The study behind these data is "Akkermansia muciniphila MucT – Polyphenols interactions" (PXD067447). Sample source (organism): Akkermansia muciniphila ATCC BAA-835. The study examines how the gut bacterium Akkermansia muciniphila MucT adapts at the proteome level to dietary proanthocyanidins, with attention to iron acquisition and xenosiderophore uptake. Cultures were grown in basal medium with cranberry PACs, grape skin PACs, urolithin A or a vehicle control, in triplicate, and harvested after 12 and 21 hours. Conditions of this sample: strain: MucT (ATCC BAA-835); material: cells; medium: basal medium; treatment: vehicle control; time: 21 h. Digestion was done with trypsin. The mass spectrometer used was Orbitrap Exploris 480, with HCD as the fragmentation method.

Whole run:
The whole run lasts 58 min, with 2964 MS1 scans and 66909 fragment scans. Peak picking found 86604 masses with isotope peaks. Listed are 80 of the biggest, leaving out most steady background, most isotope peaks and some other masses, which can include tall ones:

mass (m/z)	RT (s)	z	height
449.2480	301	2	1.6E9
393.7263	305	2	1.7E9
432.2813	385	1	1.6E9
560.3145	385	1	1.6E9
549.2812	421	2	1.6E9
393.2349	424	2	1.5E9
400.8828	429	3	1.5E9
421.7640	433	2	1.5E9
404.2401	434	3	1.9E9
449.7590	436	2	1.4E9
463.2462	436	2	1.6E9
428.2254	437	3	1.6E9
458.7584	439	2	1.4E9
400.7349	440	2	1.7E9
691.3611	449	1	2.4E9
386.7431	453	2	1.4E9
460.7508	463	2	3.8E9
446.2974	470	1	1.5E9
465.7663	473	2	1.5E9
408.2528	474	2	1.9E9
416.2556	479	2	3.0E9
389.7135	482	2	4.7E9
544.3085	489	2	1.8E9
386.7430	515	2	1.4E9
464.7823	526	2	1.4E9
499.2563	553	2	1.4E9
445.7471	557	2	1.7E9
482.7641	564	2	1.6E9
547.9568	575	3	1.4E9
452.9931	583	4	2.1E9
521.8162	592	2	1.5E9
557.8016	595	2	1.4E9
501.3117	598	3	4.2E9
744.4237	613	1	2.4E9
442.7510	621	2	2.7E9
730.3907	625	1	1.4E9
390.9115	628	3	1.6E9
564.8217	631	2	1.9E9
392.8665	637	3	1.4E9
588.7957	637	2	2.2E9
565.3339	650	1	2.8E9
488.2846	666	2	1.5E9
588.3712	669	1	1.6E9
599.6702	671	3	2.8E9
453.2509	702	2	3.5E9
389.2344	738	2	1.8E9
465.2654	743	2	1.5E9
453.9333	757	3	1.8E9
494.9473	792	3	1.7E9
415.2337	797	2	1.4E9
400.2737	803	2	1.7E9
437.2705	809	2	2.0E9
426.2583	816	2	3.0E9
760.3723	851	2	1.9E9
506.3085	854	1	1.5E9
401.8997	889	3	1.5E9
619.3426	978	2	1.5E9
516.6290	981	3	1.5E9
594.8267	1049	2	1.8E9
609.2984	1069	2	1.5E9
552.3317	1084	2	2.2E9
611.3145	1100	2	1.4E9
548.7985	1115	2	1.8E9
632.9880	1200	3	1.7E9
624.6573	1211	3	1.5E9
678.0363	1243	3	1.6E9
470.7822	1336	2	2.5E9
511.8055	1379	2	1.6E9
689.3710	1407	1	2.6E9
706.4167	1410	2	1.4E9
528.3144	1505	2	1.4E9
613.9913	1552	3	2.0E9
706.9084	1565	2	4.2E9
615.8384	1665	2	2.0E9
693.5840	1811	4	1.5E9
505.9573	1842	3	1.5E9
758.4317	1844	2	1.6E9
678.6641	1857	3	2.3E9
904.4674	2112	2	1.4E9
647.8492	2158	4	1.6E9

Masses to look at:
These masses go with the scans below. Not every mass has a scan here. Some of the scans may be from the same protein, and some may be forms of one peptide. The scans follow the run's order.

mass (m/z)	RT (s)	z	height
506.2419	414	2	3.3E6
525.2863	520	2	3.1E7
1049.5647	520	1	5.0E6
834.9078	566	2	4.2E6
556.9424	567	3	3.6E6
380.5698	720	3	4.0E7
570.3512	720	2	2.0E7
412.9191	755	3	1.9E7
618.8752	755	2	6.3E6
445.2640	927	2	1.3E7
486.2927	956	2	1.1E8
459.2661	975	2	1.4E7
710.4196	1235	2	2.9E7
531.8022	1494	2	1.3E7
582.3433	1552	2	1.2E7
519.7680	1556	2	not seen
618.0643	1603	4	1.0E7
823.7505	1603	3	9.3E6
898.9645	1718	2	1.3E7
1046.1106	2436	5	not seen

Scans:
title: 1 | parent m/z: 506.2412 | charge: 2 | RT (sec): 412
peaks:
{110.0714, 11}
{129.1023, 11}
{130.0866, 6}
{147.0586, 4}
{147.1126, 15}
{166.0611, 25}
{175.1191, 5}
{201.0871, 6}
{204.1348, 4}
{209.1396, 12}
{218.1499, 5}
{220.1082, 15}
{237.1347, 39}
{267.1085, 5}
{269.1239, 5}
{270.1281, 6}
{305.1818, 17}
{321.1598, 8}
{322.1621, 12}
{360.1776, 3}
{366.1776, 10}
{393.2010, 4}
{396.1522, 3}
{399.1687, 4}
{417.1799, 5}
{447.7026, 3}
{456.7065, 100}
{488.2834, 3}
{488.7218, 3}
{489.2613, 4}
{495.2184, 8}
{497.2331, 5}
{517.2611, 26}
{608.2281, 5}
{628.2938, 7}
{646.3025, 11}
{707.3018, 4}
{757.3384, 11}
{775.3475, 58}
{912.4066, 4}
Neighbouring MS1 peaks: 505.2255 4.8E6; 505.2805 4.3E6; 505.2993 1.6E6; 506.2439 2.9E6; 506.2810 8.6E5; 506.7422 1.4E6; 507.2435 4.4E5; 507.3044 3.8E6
First choice: VHEEPDSAK [near certain, 99%]
Source protein: Ribonuclease R (rnr, B2UQL2)
Marked peaks: y8^2+ = 456.7065 | y7 = 775.3475 | b2 = 237.1347 | y5 = 517.2611 | y3 = 305.1818 | y1 = 147.1126 | a2 = 209.1396 | y1-18 = 129.1023 | y6 = 646.3025 | y7-18 = 757.3384 | Imm-H = 110.0714 | b3 = 366.1776 | b4 = 495.2184 | y6-18 = 628.2938 | y1-17 = 130.0866 | parent-18^2+ = 497.2331 | internal-HE = 267.1085 | y2 = 218.1499 | y8 = 912.4066 | b6 = 707.3018 | internal-HEE = 396.1522 | y8-18^2+ = 447.7026

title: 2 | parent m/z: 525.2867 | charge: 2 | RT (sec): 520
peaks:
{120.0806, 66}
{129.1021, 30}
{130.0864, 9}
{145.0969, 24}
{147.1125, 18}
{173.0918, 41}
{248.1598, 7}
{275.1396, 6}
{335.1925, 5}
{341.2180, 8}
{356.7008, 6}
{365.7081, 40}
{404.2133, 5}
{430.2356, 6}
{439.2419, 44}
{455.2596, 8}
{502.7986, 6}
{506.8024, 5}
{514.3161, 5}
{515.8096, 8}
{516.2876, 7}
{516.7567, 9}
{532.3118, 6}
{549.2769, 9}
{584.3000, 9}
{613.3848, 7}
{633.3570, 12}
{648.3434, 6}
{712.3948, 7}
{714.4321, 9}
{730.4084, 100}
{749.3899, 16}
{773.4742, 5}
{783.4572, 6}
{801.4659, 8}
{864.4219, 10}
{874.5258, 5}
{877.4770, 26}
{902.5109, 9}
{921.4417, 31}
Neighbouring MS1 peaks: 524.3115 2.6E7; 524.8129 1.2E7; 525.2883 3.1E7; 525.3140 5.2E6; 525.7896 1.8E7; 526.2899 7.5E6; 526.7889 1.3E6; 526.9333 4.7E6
First choice: TAFPTKQEK [near certain, 99%]
Source protein: Ribonuclease R (rnr, B2UQL2)
Marked peaks: y6 = 730.4084 | Imm-F = 120.0806 | y7^2+ = 439.2419 | b2 = 173.0918 | y6^2+ = 365.7081 | y1-18 = 129.1021 | y7 = 877.4770 | a2 = 145.0969 | y1 = 147.1125 | y5 = 633.3570 | internal-PTKQE = 584.3000 | y1-17 = 130.0864 | internal-PTKQ = 455.2596 | y6-18 = 712.3948 | y7-18^2+ = 430.2356 | y4 = 532.3118 | y6-18^2+ = 356.7008 | y3 = 404.2133
Probably co-isolated: KGDTVYNPR (2+), giving y4 = 549.2769 | y5 = 648.3434 | y6 = 749.3899 | y7 = 864.4219 | y8 = 921.4417

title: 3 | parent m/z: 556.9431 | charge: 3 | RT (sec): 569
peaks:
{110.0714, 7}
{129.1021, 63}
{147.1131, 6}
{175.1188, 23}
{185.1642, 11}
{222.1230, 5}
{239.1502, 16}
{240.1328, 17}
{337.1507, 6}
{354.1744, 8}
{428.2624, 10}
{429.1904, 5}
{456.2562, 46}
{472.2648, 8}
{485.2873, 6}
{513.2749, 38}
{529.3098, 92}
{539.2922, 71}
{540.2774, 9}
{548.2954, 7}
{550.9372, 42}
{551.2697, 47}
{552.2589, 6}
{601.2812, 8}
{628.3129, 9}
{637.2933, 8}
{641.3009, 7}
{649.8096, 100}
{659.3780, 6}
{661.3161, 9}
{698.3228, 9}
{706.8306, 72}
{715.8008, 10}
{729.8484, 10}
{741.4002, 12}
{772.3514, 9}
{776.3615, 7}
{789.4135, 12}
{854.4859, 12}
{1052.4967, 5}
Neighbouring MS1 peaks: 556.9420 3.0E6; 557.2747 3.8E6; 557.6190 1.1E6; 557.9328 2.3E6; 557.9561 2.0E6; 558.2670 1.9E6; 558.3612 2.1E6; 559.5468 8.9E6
First choice: QKNPSGTYRPSYDR [very likely, 90%]
Source protein: Transcriptional regulator, MerR family (Amuc_1810, B2UN17)
Marked peaks: y11^2+ = 649.8096 | y12^2+ = 706.8306 | parent-17^3+ = 551.2697 | parent-18^3+ = 550.9372 | y1 = 175.1188 | b2-17 = 240.1328 | b2-18 = 239.1502 | y12-17^2+ = 698.3228 | y5 = 637.2933 | y10^2+ = 601.2812 | b3-17 = 354.1744 | y6-17 = 776.3615 | y11-17^2+ = 641.3009

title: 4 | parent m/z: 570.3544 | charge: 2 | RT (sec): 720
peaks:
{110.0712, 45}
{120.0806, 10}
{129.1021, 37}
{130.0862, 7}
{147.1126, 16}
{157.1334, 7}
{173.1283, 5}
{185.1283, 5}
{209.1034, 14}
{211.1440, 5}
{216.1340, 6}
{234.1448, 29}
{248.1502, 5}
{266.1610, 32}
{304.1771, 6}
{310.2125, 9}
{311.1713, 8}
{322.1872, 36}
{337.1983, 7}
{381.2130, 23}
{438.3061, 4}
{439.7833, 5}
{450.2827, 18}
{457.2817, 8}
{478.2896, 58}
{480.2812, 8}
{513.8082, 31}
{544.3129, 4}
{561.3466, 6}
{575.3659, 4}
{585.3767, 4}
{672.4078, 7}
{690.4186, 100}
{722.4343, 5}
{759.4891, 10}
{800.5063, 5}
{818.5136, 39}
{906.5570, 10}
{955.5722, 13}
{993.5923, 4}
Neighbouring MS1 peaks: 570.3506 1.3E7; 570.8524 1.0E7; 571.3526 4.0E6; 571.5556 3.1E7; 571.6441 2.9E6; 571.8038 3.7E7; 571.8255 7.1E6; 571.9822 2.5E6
First choice: IAHKPLVFSK [very likely, 90%]
Source protein: Phospholipid/glycerol acyltransferase (Amuc_0339, B2UMX2)
Marked peaks: y6 = 690.4186 | y8^2+ = 478.2896 | Imm-H = 110.0712 | y7 = 818.5136 | y1-18 = 129.1021 | b3 = 322.1872 | internal-HK = 266.1610 | y9^2+ = 513.8082 | y2 = 234.1448 | y3 = 381.2130 | b4 = 450.2827 | y1 = 147.1126 | internal-AH = 209.1034 | y8 = 955.5722 | Imm-F = 120.0806 | b8 = 906.5570 | b7 = 759.4891 | internal-PLV = 310.2125 | y4 = 480.2812 | internal-PLVF = 457.2817 | y1-17 = 130.0862 | y6-18 = 672.4078 | y6-17^2+ = 337.1983 | a2 = 157.1334 | y2-18 = 216.1340 | b3-18 = 304.1771 | parent-18^2+ = 561.3466 | b2 = 185.1283 | internal-PL = 211.1440 | y7-18 = 800.5063 | b9 = 993.5923 | internal-PLVFS = 544.3129 | internal-KPLV = 438.3061

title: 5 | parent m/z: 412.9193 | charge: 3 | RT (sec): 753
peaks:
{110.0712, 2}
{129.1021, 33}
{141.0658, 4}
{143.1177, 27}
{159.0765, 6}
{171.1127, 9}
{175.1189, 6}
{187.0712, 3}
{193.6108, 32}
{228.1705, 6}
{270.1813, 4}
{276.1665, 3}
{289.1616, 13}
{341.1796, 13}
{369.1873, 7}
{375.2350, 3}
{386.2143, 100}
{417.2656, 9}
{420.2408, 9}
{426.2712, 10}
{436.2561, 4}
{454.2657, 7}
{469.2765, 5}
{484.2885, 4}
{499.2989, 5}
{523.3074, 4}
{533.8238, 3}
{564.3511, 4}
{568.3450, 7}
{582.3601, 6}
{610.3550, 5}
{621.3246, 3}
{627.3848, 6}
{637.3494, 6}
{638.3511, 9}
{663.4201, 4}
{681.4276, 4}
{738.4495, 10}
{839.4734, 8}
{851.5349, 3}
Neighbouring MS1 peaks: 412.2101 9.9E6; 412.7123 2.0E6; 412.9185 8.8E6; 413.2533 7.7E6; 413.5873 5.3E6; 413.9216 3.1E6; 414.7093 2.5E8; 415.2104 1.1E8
First choice: GLVKPDKLPGGR [near certain, 99%]
Source protein: Ribonuclease R (rnr, B2UQL2)
Marked peaks: y4 = 386.2143 | y4^2+ = 193.6108 | a2 = 143.1177 | internal-KPD = 341.1796 | y3 = 289.1616 | b7 = 738.4495 | b8^2+ = 426.2712 | b2 = 171.1127 | y8^2+ = 420.2408 | b8-18^2+ = 417.2656 | y8 = 839.4734 | y4-17 = 369.1873 | internal-PDKL = 454.2657 | internal-VK = 228.1705 | a6 = 582.3601 | y1 = 175.1189 | y5 = 499.2989 | internal-KPDK = 469.2765 | b6 = 610.3550 | y9^2+ = 484.2885 | b3 = 270.1813 | b11-17^2+ = 523.3074 | b8 = 851.5349 | y10^2+ = 533.8238

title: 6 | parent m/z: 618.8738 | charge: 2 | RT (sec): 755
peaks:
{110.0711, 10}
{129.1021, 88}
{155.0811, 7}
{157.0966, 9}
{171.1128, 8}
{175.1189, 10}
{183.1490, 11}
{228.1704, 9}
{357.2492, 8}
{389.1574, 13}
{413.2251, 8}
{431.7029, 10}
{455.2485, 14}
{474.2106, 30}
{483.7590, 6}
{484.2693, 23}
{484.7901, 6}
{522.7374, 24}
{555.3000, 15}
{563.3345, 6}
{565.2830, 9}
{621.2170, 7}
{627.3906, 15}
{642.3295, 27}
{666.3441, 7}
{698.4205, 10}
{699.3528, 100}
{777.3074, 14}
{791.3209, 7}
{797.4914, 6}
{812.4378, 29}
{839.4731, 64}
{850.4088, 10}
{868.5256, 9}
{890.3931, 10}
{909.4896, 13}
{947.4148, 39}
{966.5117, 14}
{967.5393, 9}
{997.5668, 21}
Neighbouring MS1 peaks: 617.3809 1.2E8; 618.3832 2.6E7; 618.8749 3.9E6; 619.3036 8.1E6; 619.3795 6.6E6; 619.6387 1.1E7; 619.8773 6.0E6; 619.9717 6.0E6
The same neutral mass as scan 5, at another charge and at about the same time. Recurring here: scan 5's b2, y1 and y8.
First choice: GLVKPDKLPGGR [very likely, 90%]
Source protein: Ribonuclease R (rnr, B2UQL2)
Marked peaks: y8 = 839.4731 | y6 = 627.3906 | y1 = 175.1189 | b2 = 171.1128
Probably co-isolated: GVCQHHDLGPLGSAAHTR (3+), giving b2 = 157.0966 | y3 = 413.2251 | y5 = 555.3000 | y6 = 642.3295 | y7 = 699.3528 | b7 = 777.3074 | y8 = 812.4378 | b8 = 890.3931 | y9 = 909.4896 | b9 = 947.4148 | y10 = 966.5117

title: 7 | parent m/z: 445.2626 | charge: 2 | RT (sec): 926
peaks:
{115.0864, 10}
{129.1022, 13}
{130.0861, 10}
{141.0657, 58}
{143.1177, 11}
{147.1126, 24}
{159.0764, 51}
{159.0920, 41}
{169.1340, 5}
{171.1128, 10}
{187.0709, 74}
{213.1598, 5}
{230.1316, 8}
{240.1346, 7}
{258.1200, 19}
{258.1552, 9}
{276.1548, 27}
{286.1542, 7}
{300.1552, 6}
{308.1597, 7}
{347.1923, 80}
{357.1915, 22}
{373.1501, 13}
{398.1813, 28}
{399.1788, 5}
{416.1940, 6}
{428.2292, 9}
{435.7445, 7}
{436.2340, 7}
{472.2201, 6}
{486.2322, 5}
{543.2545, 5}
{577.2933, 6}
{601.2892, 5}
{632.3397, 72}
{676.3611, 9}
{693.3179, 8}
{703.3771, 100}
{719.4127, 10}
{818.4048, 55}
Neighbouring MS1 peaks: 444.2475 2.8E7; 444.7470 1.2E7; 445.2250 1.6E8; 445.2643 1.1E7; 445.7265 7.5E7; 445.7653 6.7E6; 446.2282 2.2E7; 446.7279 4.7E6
First choice: GLEMLAKK [very likely, 90%]
Source protein: Phospholipid/glycerol acyltransferase (Amuc_0339, B2UMX2)
Marked peaks: y1 = 147.1126 | y1-18 = 129.1022 | a2 = 143.1177 | y6 = 719.4127 | b2 = 171.1128 | y1-17 = 130.0861 | b3 = 300.1552
Probably co-isolated: ADAWVAEK (2+), giving b2 = 187.0709 | y2 = 276.1548 | y3 = 347.1923 | b5 = 543.2545 | y5 = 632.3397 | y6 = 703.3771 | y7 = 818.4048

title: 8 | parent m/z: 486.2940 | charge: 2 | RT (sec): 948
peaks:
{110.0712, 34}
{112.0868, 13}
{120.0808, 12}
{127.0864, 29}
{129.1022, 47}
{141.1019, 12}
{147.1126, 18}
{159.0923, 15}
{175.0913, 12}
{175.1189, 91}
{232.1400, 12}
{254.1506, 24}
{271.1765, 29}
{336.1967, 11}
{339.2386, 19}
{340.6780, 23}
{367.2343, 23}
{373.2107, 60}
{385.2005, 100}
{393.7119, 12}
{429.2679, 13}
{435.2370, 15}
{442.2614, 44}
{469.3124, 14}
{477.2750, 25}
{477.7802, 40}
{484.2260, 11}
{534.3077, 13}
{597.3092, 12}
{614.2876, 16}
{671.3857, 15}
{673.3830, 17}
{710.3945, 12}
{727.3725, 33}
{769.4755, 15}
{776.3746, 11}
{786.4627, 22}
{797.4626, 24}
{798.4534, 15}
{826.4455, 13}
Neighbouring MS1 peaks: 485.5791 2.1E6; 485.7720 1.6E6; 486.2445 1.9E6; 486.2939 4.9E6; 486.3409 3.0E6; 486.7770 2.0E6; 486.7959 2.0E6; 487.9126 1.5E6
First choice: APLRVPYR [very likely, 90%]
Source protein: Phospholipid/glycerol acyltransferase (Amuc_0339, B2UMX2)
Marked peaks: y1 = 175.1189 | y7-17^2+ = 442.2614 | parent-17^2+ = 477.7802 | b7 = 797.4626 | y6-17 = 786.4627 | y5-17 = 673.3830 | a7 = 769.4755 | y3 = 435.2370 | Imm-R-17 = 112.0868 | y4 = 534.3077 | a2 = 141.1019

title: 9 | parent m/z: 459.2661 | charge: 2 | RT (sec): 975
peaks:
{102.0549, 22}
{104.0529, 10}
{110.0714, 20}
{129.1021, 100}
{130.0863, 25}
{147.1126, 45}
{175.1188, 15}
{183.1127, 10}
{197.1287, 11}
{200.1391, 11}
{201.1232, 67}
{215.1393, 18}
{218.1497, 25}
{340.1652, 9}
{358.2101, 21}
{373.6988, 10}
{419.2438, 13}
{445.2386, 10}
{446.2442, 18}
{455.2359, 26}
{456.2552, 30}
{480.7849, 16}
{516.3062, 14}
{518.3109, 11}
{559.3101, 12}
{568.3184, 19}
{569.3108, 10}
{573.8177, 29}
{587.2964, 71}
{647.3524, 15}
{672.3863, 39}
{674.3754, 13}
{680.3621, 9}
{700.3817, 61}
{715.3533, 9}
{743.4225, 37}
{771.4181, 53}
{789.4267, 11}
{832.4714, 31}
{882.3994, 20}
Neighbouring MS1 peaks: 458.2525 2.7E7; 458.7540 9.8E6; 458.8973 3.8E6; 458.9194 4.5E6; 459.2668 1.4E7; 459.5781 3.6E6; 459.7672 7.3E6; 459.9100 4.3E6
First choice: RGLEMLAK [near certain, 99%]
Source protein: Phospholipid/glycerol acyltransferase (Amuc_0339, B2UMX2)
Marked peaks: y1-18 = 129.1021 | b5 = 587.2964 | y2-17 = 201.1232 | b6 = 700.3817 | b7 = 771.4181 | y1 = 147.1126 | a6 = 672.3863 | a7 = 743.4225 | b4 = 456.2552 | y1-17 = 130.0863 | y2 = 218.1497 | Imm-E = 102.0549 | y2-18 = 200.1391 | Imm-M = 104.0529
Probably co-isolated: DLDAKGKEVLMR (3+), giving y1 = 175.1188 | y3 = 419.2438 | y4 = 518.3109 | y5 = 647.3524 | y7 = 832.4714

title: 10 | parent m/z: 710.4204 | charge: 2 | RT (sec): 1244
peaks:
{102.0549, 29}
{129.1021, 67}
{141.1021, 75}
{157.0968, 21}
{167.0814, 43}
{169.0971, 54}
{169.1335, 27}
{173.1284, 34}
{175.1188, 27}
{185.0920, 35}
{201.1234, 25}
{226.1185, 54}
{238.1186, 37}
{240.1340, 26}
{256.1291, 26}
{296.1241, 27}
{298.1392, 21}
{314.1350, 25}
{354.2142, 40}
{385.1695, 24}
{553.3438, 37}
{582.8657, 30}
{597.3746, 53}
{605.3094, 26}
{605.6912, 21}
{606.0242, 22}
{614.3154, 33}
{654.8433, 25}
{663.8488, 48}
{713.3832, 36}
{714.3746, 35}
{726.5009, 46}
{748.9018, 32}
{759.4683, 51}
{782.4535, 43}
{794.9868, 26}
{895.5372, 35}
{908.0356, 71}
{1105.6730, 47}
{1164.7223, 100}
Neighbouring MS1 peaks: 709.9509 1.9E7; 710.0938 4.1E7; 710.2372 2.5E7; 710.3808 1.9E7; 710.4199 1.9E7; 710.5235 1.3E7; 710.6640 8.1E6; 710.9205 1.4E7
First choice: SLNPLLANPPKGAK [very likely, 90%]
Source protein: Ribonuclease R (rnr, B2UQL2)
Marked peaks: y1-18 = 129.1021 | y6 = 597.3746 | y11 = 1105.6730 | y8 = 782.4535 | y11^2+ = 553.3438 | y9 = 895.5372 | a2 = 173.1284 | b2 = 201.1234 | b3-17 = 298.1392

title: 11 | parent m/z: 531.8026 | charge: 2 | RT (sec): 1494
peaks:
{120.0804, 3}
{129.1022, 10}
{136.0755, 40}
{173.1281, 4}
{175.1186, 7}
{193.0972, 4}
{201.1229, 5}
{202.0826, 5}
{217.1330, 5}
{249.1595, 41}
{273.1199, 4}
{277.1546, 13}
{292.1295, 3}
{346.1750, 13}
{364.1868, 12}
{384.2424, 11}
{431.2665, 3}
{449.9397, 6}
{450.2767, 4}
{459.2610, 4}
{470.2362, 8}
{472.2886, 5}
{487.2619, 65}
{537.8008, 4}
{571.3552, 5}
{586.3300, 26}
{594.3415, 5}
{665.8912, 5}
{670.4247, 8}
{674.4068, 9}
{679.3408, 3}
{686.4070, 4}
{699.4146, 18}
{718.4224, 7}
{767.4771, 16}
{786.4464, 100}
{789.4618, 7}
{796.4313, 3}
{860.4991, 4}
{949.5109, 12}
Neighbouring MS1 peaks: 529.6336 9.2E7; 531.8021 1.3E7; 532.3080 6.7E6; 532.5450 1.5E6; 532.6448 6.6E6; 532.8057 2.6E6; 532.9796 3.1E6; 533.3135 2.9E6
First choice: LYSLVPNTR [near certain, 99%]
Source protein: Phospholipid/glycerol acyltransferase (Amuc_0339, B2UMX2)
Marked peaks: y7 = 786.4464 | y4 = 487.2619 | a2 = 249.1595 | Imm-Y = 136.0755 | y5 = 586.3300 | y6 = 699.4146 | b3-18 = 346.1750 | b2 = 277.1546 | b3 = 364.1868 | y8 = 949.5109 | y4-17 = 470.2362 | y1 = 175.1186 | internal-SL = 201.1229 | b4-18 = 459.2610 | internal-SL-28 = 173.1281

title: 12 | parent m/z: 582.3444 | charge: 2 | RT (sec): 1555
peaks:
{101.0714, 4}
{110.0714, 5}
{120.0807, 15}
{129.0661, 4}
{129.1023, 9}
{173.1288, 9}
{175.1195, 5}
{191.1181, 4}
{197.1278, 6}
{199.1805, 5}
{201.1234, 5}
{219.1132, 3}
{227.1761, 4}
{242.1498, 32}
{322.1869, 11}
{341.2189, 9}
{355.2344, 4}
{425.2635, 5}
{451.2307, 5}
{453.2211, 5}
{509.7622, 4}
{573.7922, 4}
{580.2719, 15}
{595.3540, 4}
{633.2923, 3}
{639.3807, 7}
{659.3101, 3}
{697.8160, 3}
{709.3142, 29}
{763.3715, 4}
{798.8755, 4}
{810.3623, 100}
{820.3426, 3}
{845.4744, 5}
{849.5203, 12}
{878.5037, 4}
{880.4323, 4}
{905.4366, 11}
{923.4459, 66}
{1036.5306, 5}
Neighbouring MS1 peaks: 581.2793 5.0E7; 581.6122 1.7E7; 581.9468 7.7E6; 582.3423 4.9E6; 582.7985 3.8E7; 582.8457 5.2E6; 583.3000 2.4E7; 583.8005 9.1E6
Against scan 10, the neutral mass is about 256.15 Da lighter. Recurring here: that scan's b2. Shifted by that mass, divided by the ion's charge: scan 10's y6 to 341.2189 (y3 here), y9 to 639.3807 (y6 here), y11 to 849.5203 (y8 here), y11^2+ to 425.2635 (y8^2+ here).
First choice: SLNPLLANPPK [very likely, 90%]
Source protein: Ribonuclease R (rnr, B2UQL2)
Marked peaks: y8 = 849.5203 | a2 = 173.1288 | y3 = 341.2189 | y1-18 = 129.1023 | y6 = 639.3807 | b2 = 201.1234 | y8^2+ = 425.2635
Probably co-isolated: GAILTEEEFR (2+), giving b2 = 129.0661 | y1 = 175.1195 | b3 = 242.1498 | y2 = 322.1869 | b4 = 355.2344 | y3 = 451.2307 | y4 = 580.2719 | y5 = 709.3142 | y6 = 810.3623 | y7 = 923.4459 | y8 = 1036.5306

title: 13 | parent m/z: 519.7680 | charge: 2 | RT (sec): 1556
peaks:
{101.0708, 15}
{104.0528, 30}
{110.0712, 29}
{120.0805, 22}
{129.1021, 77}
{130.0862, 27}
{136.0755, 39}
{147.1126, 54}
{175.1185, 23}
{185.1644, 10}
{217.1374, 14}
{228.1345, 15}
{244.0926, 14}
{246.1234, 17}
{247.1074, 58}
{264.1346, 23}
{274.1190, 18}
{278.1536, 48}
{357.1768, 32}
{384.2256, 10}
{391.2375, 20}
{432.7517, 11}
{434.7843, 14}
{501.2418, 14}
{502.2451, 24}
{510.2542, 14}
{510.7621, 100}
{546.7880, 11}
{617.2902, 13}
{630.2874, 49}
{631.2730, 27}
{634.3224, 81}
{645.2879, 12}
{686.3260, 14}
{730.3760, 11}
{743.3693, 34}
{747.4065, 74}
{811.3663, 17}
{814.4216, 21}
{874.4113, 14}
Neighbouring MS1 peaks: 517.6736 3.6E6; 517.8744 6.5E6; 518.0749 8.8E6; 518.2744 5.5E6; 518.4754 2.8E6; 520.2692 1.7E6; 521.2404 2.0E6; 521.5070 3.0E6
First choice: QYLNELMK [near certain, 99%]
Source protein: Ribonuclease R (rnr, B2UQL2)
Marked peaks: parent-18^2+ = 510.7621 | y5 = 634.3224 | y1-18 = 129.1021 | y6 = 747.4065 | y1 = 147.1126 | b5-18 = 630.2874 | y2 = 278.1536 | Imm-Y = 136.0755 | b6-18 = 743.3693 | internal-LNE = 357.1768 | Imm-M = 104.0528 | b5-17 = 631.2730 | y1-17 = 130.0862 | a2 = 264.1346 | y3 = 391.2375 | b2-18 = 274.1190 | a1 = 101.0708 | internal-LN = 228.1345 | b4-18 = 501.2418 | b7-18 = 874.4113 | internal-NE = 244.0926 | y5-17 = 617.2902 | y6-17 = 730.3760

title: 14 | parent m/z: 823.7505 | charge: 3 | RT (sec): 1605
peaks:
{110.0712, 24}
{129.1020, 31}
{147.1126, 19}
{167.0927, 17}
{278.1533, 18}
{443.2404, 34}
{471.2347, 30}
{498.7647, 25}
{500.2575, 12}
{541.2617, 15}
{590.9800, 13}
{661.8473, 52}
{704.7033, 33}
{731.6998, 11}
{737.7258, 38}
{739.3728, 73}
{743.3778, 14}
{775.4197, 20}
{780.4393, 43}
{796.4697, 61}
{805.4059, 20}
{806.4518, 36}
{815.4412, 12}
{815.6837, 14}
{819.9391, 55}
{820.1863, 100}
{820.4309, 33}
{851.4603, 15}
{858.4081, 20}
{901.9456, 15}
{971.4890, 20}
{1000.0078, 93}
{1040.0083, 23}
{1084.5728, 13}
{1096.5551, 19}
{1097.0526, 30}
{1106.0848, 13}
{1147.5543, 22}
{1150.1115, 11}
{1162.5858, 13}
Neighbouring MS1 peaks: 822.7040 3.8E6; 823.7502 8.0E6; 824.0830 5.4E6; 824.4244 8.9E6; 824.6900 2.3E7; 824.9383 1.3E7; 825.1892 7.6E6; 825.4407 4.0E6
First choice: LYGHPVHDIDQRQYLNELMK [very likely, 90%]
Source protein: Ribonuclease R (rnr, B2UQL2)
Marked peaks: y16^2+ = 1000.0078 | y10^2+ = 661.8473 | a4 = 443.2404 | y1-18 = 129.1020 | y18^2+ = 1097.0526 | b4 = 471.2347 | Imm-H = 110.0712 | b17^2+ = 1040.0083 | b10 = 1147.5543 | b18^2+ = 1096.5551 | y1 = 147.1126 | y2 = 278.1533 | y14^2+ = 901.9456 | y18^3+ = 731.6998

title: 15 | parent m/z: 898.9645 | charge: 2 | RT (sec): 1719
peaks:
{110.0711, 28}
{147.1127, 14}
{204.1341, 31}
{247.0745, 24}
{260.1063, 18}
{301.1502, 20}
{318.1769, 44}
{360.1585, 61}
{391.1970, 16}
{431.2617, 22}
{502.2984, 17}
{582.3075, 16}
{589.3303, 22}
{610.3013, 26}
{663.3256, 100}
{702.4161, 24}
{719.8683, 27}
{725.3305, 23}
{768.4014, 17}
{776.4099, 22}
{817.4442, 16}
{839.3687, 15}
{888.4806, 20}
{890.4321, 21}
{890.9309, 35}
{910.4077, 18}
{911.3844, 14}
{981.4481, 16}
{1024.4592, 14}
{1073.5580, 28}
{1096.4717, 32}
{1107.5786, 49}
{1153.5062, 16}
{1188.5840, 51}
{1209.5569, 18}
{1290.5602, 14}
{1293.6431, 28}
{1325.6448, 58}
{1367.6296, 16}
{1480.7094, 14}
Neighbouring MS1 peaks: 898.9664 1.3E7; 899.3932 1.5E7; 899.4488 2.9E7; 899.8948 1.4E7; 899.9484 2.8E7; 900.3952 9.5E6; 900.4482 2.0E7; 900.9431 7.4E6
First choice: FTAAIGEPIEPDAVNPR [very likely, 90%]
Source protein: Phospholipid/glycerol acyltransferase (Amuc_0339, B2UMX2)
Marked peaks: y10 = 1107.5786 | parent-17^2+ isotope = 890.9309 | y12 = 1293.6431 | y11-17^2+ = 610.3013 | parent-17^2+ = 890.4321 | y7 = 768.4014 | b4 = 391.1970

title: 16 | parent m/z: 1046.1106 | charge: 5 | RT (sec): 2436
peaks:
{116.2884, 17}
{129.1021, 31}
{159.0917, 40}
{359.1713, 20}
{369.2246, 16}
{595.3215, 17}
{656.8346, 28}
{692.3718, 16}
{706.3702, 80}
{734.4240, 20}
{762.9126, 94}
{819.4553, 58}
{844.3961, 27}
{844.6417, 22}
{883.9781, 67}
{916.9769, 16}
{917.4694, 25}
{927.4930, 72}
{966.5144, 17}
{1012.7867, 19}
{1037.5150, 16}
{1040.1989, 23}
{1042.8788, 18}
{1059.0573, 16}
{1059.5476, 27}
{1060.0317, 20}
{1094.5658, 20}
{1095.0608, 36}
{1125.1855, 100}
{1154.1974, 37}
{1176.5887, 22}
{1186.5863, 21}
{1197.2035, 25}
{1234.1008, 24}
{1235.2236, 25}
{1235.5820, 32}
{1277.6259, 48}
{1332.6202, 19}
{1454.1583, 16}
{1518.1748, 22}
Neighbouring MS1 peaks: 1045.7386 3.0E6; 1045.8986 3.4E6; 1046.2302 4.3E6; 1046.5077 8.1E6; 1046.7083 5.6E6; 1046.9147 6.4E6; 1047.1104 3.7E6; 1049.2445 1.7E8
First choice: unidentified

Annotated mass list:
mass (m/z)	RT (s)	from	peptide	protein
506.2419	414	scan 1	VHEEPDSAK	rnr
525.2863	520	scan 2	TAFPTKQEK	rnr
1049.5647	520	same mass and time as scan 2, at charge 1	TAFPTKQEK	rnr
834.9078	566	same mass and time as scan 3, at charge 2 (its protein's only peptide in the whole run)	QKNPSGTYRPSYDR	Transcriptional regulator, MerR family (B2UN17) (rests on one peptide)
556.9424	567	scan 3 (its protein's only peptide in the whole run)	QKNPSGTYRPSYDR	Transcriptional regulator, MerR family (B2UN17) (rests on one peptide)
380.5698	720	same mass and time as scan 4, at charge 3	IAHKPLVFSK	Phospholipid/glycerol acyltransferase (B2UMX2)
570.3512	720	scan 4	IAHKPLVFSK	Phospholipid/glycerol acyltransferase (B2UMX2)
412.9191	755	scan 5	GLVKPDKLPGGR	rnr
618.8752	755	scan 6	GLVKPDKLPGGR	rnr
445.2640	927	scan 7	GLEMLAKK	Phospholipid/glycerol acyltransferase (B2UMX2)
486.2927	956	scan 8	APLRVPYR	Phospholipid/glycerol acyltransferase (B2UMX2)
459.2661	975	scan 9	RGLEMLAK	Phospholipid/glycerol acyltransferase (B2UMX2)
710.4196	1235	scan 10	SLNPLLANPPKGAK	rnr
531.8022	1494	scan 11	LYSLVPNTR	Phospholipid/glycerol acyltransferase (B2UMX2)
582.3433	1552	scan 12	SLNPLLANPPK	rnr
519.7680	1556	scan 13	QYLNELMK	rnr
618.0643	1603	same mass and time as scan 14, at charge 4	LYGHPVHDIDQRQYLNELMK	rnr
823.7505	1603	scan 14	LYGHPVHDIDQRQYLNELMK	rnr
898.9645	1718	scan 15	FTAAIGEPIEPDAVNPR	Phospholipid/glycerol acyltransferase (B2UMX2)
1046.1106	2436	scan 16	unlabelled	-

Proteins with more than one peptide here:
- Scans 1, 2, 5, 6, 10, 12, 13 and 14: 7 peptides of Ribonuclease R (rnr, B2UQL2). These scans cover residues 493-501, 511-530, 587-600, 673-684 and 738-746 of its 756 residues.
- Scans 4, 7, 8, 9, 11 and 15: 6 peptides of Phospholipid/glycerol acyltransferase (Amuc_0339, B2UMX2). These scans cover residues 555-563, 592-616, 648-657 and 774-782 of its 888 residues.